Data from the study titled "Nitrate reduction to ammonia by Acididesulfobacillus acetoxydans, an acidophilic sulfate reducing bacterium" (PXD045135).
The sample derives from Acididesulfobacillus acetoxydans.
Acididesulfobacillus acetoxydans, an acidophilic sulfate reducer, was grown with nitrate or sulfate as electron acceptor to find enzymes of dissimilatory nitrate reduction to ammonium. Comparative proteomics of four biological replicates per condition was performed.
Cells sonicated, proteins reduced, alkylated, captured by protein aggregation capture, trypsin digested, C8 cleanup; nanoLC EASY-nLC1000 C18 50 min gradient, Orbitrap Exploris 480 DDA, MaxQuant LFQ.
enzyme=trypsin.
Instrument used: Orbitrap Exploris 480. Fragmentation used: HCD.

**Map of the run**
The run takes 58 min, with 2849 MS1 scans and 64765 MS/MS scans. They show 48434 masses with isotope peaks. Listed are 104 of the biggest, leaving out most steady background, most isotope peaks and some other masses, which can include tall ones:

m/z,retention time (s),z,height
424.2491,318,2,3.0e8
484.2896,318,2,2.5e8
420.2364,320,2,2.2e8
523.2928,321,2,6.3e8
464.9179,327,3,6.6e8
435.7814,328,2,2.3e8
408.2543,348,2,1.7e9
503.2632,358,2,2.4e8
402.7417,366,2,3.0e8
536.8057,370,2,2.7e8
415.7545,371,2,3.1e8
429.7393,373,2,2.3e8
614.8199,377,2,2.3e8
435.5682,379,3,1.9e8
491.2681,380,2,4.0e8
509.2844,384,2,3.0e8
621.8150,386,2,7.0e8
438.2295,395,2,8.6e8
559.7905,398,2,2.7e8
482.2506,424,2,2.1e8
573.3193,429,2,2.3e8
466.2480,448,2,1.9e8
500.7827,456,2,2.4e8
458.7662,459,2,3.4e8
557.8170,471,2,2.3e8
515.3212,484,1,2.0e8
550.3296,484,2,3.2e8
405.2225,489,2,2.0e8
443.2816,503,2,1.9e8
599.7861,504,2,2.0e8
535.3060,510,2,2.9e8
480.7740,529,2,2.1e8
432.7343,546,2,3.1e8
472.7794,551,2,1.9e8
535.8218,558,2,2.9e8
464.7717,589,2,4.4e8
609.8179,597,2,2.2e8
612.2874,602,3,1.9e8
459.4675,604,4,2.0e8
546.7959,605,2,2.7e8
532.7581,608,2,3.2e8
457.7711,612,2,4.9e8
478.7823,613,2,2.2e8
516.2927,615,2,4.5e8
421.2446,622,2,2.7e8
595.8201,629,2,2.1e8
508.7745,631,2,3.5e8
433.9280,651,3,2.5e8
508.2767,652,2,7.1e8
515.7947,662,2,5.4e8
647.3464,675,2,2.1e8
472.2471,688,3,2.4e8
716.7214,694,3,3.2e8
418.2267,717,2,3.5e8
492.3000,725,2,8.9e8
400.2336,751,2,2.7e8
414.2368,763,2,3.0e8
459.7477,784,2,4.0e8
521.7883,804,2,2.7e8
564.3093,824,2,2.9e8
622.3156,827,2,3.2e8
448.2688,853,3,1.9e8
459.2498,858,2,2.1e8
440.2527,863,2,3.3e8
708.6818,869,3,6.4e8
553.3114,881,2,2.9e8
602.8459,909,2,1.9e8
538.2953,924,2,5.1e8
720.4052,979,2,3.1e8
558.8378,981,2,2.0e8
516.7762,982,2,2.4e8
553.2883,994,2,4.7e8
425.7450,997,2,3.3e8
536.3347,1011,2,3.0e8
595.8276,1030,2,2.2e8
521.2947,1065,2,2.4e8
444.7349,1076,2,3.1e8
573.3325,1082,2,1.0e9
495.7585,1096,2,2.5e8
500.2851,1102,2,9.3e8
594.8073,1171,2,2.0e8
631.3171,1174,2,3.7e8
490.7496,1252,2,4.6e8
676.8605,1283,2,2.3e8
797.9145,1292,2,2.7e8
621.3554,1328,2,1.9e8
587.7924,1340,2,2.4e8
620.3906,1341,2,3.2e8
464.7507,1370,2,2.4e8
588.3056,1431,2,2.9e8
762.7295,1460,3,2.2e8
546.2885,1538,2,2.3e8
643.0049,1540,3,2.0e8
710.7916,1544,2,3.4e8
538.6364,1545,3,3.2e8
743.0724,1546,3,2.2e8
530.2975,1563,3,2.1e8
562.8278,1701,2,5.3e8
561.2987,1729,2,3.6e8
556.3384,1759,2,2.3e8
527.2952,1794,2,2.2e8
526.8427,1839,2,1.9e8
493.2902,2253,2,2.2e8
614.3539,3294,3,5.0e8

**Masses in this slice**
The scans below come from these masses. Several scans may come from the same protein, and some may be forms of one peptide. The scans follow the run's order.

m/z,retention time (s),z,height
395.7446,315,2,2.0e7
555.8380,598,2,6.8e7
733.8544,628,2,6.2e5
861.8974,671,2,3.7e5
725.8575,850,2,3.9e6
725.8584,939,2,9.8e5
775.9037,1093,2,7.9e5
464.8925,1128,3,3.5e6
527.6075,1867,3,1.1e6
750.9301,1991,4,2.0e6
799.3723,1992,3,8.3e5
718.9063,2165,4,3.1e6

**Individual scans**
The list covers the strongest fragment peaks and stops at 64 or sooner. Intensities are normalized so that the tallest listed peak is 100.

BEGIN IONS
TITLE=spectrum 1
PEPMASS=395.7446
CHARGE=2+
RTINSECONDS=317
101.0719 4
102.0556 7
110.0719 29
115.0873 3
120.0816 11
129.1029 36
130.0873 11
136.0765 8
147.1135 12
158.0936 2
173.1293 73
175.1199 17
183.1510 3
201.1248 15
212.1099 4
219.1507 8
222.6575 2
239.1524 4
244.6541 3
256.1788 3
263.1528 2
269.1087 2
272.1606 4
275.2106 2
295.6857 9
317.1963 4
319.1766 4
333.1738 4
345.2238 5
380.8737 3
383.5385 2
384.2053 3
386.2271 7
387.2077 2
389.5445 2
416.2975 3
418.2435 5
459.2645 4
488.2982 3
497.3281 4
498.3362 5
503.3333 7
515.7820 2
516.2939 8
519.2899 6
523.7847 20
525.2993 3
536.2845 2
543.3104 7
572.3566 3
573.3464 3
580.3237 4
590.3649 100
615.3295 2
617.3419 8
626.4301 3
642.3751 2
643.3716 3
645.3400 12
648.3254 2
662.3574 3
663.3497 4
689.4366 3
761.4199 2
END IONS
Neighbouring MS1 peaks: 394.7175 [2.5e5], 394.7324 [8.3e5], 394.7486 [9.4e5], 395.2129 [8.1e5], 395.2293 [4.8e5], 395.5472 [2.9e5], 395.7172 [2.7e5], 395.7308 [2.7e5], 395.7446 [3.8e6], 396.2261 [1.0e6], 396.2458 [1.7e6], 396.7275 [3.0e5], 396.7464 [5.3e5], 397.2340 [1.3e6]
Best hit: TVSSIKR
Reliability: 99%
What each peak is:
175.1199 → y1
416.2975 → y3
503.3333 → y4
590.3649 → y5
295.6857 → y5^2
689.4366 → y6
345.2238 → y6^2
201.1248 → b2
158.0936 → y1-17
572.3566 → y5-18
573.3464 → y5-17
173.1293 → a2

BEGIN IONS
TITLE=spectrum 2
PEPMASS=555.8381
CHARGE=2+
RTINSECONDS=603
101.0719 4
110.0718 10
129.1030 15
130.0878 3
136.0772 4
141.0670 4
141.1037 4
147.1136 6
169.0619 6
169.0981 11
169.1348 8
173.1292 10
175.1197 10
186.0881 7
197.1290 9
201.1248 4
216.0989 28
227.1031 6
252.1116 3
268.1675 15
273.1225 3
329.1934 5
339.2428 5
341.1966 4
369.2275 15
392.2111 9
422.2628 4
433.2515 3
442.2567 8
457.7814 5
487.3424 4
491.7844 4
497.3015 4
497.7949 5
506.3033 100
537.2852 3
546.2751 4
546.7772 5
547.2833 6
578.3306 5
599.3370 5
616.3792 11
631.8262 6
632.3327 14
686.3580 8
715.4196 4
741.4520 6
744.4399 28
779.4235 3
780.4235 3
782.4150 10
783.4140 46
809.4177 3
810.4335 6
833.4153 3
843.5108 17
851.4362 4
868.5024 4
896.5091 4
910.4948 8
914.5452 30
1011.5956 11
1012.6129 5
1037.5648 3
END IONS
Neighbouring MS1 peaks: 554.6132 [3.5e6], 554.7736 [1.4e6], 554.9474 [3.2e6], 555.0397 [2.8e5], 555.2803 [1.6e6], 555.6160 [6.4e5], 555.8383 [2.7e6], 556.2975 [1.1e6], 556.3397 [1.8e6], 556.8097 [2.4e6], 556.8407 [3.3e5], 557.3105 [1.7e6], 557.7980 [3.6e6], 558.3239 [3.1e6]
Best hit: VPAVQEAIRK
Reliability: 99%
What each peak is:
147.1136 → y1
487.3424 → y4
616.3792 → y5
744.4399 → y6
843.5108 → y7
422.2628 → y7^2
914.5452 → y8
457.7814 → y8^2
1011.5956 → y9
506.3033 → y9^2
197.1290 → b2
268.1675 → b3
129.1030 → y1-18
130.0878 → y1-17
497.3015 → y9-18^2
497.7949 → y9-17^2
169.1348 → a2
141.1037 → internal-PA-28
169.0981 → internal-PA
101.0719 → imm. Q

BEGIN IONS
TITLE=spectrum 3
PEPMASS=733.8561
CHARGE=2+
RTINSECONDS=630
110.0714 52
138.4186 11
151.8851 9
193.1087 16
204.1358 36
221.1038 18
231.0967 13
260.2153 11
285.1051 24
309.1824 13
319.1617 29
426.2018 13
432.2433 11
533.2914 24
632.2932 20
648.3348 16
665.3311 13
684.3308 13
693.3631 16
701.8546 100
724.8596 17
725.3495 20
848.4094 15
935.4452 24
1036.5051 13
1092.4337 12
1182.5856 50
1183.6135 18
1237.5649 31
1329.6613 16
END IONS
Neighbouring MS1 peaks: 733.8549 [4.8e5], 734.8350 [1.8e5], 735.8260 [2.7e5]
Best hit: HM(+15.99)GSDYKVTIDGK
Reliability: 99%
What each peak is:
204.1358 → y2
319.1617 → y3
432.2433 → y4
533.2914 → y5
1182.5856 → y11
1329.6613 → y12
665.3311 → y12^2
285.1051 → b2
632.2932 → b11^2
221.1038 → b2-64
701.8546 → precursor-64^2
724.8596 → precursor-18^2
725.3495 → precursor-17^2
110.0714 → imm. H

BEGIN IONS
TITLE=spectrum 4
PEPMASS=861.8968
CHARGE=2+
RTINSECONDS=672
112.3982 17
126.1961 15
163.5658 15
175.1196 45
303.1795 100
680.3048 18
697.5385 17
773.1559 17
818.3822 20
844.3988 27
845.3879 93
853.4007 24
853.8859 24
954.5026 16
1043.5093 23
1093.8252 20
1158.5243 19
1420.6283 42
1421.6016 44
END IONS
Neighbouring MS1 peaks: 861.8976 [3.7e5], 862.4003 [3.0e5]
Best hit: ATSGNNRLGGDDFDQR
Reliability: 90%
What each peak is:
175.1196 → y1
303.1795 → y2
680.3048 → y5
1158.5243 → b12
1420.6283 → b14

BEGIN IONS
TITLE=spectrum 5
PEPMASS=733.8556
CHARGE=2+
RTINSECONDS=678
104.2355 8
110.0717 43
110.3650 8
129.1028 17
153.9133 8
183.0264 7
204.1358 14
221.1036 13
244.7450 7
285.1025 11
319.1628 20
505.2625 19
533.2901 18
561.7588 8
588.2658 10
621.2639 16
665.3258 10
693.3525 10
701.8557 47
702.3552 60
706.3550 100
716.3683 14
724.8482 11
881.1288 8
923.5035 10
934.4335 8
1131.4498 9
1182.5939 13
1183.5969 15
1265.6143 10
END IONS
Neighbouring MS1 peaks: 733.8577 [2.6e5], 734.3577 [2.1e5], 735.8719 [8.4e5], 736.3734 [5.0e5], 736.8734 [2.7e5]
The same precursor as scan 3. The peaks in common include scan 3's b2, y2, y3, y5, y11 and y12^2.
Best hit: HM(+15.99)GSDYKVTIDGK
Reliability: 99%
What each peak is:
204.1358 → y2
319.1628 → y3
533.2901 → y5
923.5035 → y8
1182.5939 → y11
665.3258 → y12^2
285.1025 → b2
129.1028 → y1-18
221.1036 → b2-64
701.8557 → precursor-64^2
724.8482 → precursor-18^2
110.0717 → imm. H
702.3552 → precursor-64^2 iso1
1183.5969 → y11 iso1

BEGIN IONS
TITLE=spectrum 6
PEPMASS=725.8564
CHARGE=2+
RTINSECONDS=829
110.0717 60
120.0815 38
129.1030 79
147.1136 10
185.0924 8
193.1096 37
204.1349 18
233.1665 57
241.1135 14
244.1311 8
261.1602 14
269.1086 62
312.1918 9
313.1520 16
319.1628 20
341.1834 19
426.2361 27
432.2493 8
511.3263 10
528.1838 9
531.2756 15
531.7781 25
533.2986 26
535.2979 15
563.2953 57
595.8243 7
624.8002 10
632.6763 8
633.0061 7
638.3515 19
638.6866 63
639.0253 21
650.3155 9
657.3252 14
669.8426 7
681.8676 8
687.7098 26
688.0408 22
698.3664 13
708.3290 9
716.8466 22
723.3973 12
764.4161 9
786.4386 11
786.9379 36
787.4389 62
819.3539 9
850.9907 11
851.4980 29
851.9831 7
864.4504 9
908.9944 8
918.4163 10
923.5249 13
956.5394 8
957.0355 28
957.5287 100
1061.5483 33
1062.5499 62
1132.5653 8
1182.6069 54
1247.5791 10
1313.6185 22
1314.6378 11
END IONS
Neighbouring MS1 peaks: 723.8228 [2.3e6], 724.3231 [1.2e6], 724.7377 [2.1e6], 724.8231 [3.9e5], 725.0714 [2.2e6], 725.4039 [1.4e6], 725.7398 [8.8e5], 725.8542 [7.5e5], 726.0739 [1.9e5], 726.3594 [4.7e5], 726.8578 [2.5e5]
Compared with scan 5, this peptide measures about 16.00 Da lighter. The peaks in common include scan 5's y2, y3, y5, y8 and y11. Shifted by that mass, divided by the ion's charge: scan 5's b2 to 269.1086, y12^2 to 657.3252.
Best hit: HMGSDYKVTIDGK
Reliability: 99%
What each peak is:
147.1136 → y1
204.1349 → y2
319.1628 → y3
432.2493 → y4
533.2986 → y5
923.5249 → y8
563.2953 → y10^2
1182.6069 → y11
657.3252 → y12^2
269.1086 → b2
528.1838 → b5
819.3539 → b7
918.4163 → b8
1132.5653 → b10
1247.5791 → b11
129.1030 → y1-18
241.1135 → a2
716.8466 → precursor-18^2
110.0717 → imm. H

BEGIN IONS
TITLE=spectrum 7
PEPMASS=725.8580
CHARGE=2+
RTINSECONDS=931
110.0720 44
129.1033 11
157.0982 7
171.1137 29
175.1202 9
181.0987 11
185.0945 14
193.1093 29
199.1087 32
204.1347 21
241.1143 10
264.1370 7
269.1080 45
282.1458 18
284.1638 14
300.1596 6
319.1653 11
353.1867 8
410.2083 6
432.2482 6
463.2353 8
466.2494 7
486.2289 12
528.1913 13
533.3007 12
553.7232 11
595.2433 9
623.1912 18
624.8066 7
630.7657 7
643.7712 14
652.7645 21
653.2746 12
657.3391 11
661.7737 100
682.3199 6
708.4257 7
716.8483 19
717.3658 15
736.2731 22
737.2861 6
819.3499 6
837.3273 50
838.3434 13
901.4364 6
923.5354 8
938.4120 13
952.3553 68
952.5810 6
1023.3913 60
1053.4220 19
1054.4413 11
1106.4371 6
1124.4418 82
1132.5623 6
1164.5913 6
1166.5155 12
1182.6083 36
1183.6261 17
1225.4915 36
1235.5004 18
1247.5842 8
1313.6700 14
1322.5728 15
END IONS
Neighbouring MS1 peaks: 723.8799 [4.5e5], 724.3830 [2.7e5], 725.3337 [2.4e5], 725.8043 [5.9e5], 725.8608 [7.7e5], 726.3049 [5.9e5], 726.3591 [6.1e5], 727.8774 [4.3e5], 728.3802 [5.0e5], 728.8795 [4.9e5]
The same precursor as scan 6, but 2 min later. Shared peaks include that scan's b11, y2, y3, y4, y5, y8, y11 and y12^2.
Best hit: HMGSDYKVTIDGK
Reliability: 99%
What each peak is:
204.1347 → y2
319.1653 → y3
432.2482 → y4
533.3007 → y5
923.5354 → y8
1182.6083 → y11
1313.6700 → y12
657.3391 → y12^2
269.1080 → b2
528.1913 → b5
819.3499 → b7
1132.5623 → b10
1247.5842 → b11
129.1033 → y1-18
1164.5913 → y11-18
241.1143 → a2
716.8483 → precursor-18^2
110.0720 → imm. H

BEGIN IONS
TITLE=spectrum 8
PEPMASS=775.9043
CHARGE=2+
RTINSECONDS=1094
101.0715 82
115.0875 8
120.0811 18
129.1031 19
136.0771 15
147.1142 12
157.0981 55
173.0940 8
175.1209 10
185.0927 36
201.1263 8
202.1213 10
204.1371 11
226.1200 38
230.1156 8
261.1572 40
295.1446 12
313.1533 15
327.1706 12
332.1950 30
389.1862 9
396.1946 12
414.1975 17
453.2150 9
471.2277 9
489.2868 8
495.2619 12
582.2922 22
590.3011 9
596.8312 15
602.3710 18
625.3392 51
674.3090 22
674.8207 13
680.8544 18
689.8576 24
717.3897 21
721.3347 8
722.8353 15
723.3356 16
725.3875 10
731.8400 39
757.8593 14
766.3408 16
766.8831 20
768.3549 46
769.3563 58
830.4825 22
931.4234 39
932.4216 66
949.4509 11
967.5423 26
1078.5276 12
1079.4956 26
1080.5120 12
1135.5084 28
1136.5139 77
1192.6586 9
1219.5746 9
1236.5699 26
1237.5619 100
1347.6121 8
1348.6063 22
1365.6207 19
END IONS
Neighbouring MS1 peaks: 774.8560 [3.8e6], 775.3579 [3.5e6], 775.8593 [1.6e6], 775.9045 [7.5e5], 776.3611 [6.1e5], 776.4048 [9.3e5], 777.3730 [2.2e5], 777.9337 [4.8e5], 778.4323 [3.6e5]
Best hit: TAEGPQHLDINISR
Reliability: 99%
What each peak is:
175.1209 → y1
489.2868 → y4
602.3710 → y5
717.3897 → y6
830.4825 → y7
967.5423 → y8
1192.6586 → y10
596.8312 → y10^2
625.3392 → y11^2
689.8576 → y12^2
725.3875 → y13^2
173.0940 → b2
721.3347 → b7
949.4509 → b9
680.8544 → y12-18^2
931.4234 → b9-18
932.4216 → b9-17
101.0715 → imm. Q

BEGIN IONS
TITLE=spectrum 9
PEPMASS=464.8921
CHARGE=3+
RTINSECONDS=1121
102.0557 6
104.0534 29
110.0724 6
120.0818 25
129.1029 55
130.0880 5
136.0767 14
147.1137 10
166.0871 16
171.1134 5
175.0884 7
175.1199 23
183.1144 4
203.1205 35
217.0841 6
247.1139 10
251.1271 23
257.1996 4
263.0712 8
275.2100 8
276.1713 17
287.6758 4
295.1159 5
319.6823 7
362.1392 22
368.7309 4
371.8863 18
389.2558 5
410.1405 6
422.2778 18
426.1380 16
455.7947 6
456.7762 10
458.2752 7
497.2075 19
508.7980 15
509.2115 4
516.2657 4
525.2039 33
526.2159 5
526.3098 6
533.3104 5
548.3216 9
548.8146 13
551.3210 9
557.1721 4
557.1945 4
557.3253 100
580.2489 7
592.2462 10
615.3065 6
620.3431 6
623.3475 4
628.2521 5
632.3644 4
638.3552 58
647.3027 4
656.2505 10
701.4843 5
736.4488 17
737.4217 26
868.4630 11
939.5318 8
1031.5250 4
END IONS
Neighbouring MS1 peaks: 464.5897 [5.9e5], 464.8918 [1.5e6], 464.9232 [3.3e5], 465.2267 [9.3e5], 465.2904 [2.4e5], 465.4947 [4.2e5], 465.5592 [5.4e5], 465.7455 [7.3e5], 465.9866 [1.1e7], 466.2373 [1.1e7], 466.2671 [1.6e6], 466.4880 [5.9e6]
Best hit: VM(+15.99)DYMVSEFKK
Reliability: 99%
What each peak is:
147.1137 → y1
275.2100 → y2
422.2778 → y3
551.3210 → y4
638.3552 → y5
319.6823 → y5^2
737.4217 → y6
868.4630 → y7
1031.5250 → y8
516.2657 → y8^2
647.3027 → y10^2
247.1139 → b2
362.1392 → b3
525.2039 → b4
656.2505 → b5
129.1029 → y1-18
130.0880 → y1-17
257.1996 → y2-18
533.3104 → y4-18
620.3431 → y5-18
183.1144 → b2-64
592.2462 → b5-64
497.2075 → a4
628.2521 → a5
410.1405 → internal-DYM
426.1380 → internal-M(+15.99)DY
509.2115 → internal-DYMV
557.1721 → internal-M(+15.99)DYM
102.0557 → imm. E
104.0534 → imm. M
120.0818 → imm. F
136.0767 → imm. Y

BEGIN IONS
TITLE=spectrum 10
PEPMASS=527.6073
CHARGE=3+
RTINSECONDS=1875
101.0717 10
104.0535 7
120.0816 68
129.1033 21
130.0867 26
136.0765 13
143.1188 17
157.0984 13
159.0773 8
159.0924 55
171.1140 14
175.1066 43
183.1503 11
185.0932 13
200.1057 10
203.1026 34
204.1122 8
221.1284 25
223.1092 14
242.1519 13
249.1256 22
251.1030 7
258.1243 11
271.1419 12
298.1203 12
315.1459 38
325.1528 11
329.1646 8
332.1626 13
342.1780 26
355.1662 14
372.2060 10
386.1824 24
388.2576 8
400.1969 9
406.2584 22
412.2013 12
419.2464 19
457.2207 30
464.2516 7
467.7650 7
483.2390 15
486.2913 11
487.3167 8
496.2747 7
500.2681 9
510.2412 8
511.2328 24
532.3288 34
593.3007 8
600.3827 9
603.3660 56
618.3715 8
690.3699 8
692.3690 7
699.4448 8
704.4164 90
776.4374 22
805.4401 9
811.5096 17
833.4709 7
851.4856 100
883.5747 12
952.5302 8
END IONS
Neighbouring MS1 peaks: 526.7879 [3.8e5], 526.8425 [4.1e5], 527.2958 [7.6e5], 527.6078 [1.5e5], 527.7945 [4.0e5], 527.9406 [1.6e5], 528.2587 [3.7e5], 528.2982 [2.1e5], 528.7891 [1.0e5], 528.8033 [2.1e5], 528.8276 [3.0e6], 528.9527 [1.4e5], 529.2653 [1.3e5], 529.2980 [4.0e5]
Best hit: SYSPQEISAMVLQK
Reliability: 90%
What each peak is:
388.2576 → y3
487.3167 → y4
618.3715 → y5
776.4374 → y7
251.1030 → b2
129.1033 → y1-18
130.0867 → y1-17
223.1092 → a2
101.0717 → imm. Q
104.0535 → imm. M
136.0765 → imm. Y
Probably mixed in: TTFTALMLR, charge 2, m/z 527.30; its peaks: b2 203.1026, y3 419.2464, y4 532.3288, y5 603.3660, y6 704.4164, y7 851.4856, y8 952.5302

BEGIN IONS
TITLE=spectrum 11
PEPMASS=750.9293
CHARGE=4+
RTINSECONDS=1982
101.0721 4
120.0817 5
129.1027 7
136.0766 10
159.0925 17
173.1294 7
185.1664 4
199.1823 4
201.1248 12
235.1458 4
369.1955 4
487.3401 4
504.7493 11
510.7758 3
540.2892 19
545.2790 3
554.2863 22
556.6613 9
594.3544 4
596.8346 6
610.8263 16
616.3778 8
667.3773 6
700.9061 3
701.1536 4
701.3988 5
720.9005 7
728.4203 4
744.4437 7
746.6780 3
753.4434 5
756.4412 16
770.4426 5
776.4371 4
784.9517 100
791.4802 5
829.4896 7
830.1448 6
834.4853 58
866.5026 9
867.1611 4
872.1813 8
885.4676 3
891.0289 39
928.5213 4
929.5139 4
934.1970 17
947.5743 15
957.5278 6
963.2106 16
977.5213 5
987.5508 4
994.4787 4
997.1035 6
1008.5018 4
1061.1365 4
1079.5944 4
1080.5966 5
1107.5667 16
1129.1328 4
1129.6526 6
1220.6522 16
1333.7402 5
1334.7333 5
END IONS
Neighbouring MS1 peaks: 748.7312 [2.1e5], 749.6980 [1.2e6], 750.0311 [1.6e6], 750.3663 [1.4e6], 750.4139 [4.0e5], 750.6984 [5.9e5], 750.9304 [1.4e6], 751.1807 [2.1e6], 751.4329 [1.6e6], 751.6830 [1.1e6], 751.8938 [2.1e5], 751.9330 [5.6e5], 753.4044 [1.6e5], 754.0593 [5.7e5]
Against scan 2, this peptide measures about 1890.03 Da heavier. Shared peaks include scan 2's y4, y5 and y6.
Best hit: LSWQDIHQVILVGGSTRVPAVQEAIRK
Reliability: 99%
What each peak is:
487.3401 → y4
616.3778 → y5
744.4437 → y6
756.4412 → y14^2
784.9517 → y15^2
834.4853 → y16^2
556.6613 → y16^3
891.0289 → y17^2
594.3544 → y17^3
947.5743 → y18^2
997.1035 → y19^2
1061.1365 → y20^2
1129.6526 → y21^2
753.4434 → y21^3
829.4896 → y23^3
872.1813 → y24^3
934.1970 → y25^3
963.2106 → y26^3
201.1248 → b2
1008.5018 → b8
504.7493 → b8^2
1107.5667 → b9
554.2863 → b9^2
1220.6522 → b10
610.8263 → b10^2
1333.7402 → b11
667.3773 → b11^2
1079.5944 → b20^2
1129.1328 → b21^2
129.1027 → y1-18
776.4371 → y15-17^2
369.1955 → b3-18
545.2790 → b9-18^2
173.1294 → a2
746.6780 → precursor-17^4
101.0721 → imm. Q
159.0925 → imm. W
1334.7333 → b11 iso1

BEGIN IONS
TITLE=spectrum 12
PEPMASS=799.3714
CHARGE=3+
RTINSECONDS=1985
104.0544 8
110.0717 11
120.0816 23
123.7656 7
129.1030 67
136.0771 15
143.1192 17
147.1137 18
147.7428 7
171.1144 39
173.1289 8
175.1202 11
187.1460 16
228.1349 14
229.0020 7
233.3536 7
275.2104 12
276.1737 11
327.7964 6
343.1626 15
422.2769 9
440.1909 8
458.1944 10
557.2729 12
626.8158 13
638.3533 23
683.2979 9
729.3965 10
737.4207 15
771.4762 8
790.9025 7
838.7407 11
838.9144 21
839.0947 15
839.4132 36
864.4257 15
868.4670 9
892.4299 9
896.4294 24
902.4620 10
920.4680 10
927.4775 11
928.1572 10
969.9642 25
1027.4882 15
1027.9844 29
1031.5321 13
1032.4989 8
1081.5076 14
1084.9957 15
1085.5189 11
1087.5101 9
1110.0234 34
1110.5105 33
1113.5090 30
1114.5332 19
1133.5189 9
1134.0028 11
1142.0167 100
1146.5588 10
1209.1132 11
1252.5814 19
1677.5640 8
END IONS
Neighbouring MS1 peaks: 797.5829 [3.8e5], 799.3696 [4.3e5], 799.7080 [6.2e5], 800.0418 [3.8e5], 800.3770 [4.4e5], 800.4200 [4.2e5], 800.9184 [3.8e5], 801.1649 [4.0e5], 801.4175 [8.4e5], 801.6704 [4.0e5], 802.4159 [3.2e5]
Compared with scan 9, this peptide measures about 1003.44 Da heavier. Recurring here: that scan's y1, y2, y3, y5, y6, y7 and y8.
Best hit: LGGDDFDQRVM(+15.99)DYMVSEFKK
Reliability: 99%
What each peak is:
147.1137 → y1
275.2104 → y2
422.2769 → y3
638.3533 → y5
737.4207 → y6
868.4670 → y7
1031.5321 → y8
1146.5588 → y9
838.9144 → y13^2
896.4294 → y14^2
969.9642 → y15^2
1027.4882 → y16^2
1084.9957 → y17^2
1113.5090 → y18^2
1142.0167 → y19^2
171.1144 → b2
228.1349 → b3
343.1626 → b4
458.1944 → b5
683.2979 → b12^2
129.1030 → y1-18
864.4257 → y14-64^2
1081.5076 → y18-64^2
1110.0234 → y19-64^2
1085.5189 → b10-18
143.1192 → a2
276.1737 → internal-FK
104.0544 → imm. M
120.0816 → imm. F
136.0771 → imm. Y
839.4132 → y13^2 iso1
1027.9844 → y16^2 iso1

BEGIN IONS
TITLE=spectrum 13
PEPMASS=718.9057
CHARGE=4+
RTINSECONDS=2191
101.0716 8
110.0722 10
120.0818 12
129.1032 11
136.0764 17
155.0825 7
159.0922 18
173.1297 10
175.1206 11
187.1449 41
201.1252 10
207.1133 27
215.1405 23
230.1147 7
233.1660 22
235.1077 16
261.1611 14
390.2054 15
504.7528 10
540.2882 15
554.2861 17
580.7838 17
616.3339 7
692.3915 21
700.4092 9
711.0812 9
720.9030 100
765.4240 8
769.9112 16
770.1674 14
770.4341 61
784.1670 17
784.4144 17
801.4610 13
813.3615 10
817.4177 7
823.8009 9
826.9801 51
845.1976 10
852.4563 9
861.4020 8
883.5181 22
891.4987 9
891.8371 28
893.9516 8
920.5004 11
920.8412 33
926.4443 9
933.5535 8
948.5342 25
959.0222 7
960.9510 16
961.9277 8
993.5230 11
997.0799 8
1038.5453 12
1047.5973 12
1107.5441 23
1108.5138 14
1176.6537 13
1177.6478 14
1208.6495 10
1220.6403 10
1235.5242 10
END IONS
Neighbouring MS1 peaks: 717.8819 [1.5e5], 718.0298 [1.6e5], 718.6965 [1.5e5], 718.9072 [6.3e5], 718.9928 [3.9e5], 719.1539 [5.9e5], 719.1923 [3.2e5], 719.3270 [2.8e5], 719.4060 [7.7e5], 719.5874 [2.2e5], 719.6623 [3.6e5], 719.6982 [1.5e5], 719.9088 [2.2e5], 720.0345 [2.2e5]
Relative to scan 11, this peptide measures about 128.09 Da lighter. The peaks in common include scan 11's b2, b8^2, b9, b9^2 and b10. Shifted by that mass, divided by the ion's charge: scan 11's y14^2 to 692.3915 (y13^2 here), y15^2 to 720.9030 (y14^2 here), y16^2 to 770.4341 (y15^2 here), y17^2 to 826.9801 (y16^2 here), y18^2 to 883.5181 (y17^2 here).
Best hit: LSWQDIHQVILVGGSTRVPAVQEAIR
Reliability: 90%
What each peak is:
175.1206 → y1
616.3339 → y5
692.3915 → y13^2
720.9030 → y14^2
770.4341 → y15^2
826.9801 → y16^2
883.5181 → y17^2
997.0799 → y19^2
891.4987 → y24^3
920.5004 → y25^3
201.1252 → b2
504.7528 → b8^2
1107.5441 → b9
554.2861 → b9^2
1220.6403 → b10
765.4240 → b14-17^2
173.1297 → a2
101.0716 → imm. Q
110.0722 → imm. H
159.0922 → imm. W
891.8371 → y24^3 iso1
920.8412 → y25^3 iso1
Probably mixed in: FIEVFTANQVLR, charge 2, m/z 718.91; its peaks: b2 261.1611, b3 390.2054, y6 700.4092, y7 801.4610, y8 948.5342, y9 1047.5973

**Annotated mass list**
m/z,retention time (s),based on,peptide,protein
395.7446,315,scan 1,TVSSIKR,dnaK
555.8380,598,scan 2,VPAVQEAIRK,dnaK
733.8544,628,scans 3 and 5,HM(+15.99)GSDYKVTIDGK,dnaK
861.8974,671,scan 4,ATSGNNRLGGDDFDQR,dnaK
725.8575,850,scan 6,HMGSDYKVTIDGK,dnaK
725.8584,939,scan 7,HMGSDYKVTIDGK,dnaK
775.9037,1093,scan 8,TAEGPQHLDINISR,dnaK
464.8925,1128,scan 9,VM(+15.99)DYMVSEFKK,dnaK
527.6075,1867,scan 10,SYSPQEISAMVLQK,dnaK
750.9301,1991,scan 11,LSWQDIHQVILVGGSTRVPAVQEAIRK,dnaK
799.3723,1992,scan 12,LGGDDFDQRVM(+15.99)DYMVSEFKK,dnaK
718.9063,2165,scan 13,LSWQDIHQVILVGGSTRVPAVQEAIR,dnaK

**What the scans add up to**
- Scans 1, 2, 3, 4, 5, 6, 7, 8, 9, 10, 11, 12 and 13: 10 peptides of Chaperone protein DnaK (dnaK, A0A8S0WDN3). These scans cover residues 65-98, 191-217, 260-273 and 300-326 of its 615 residues.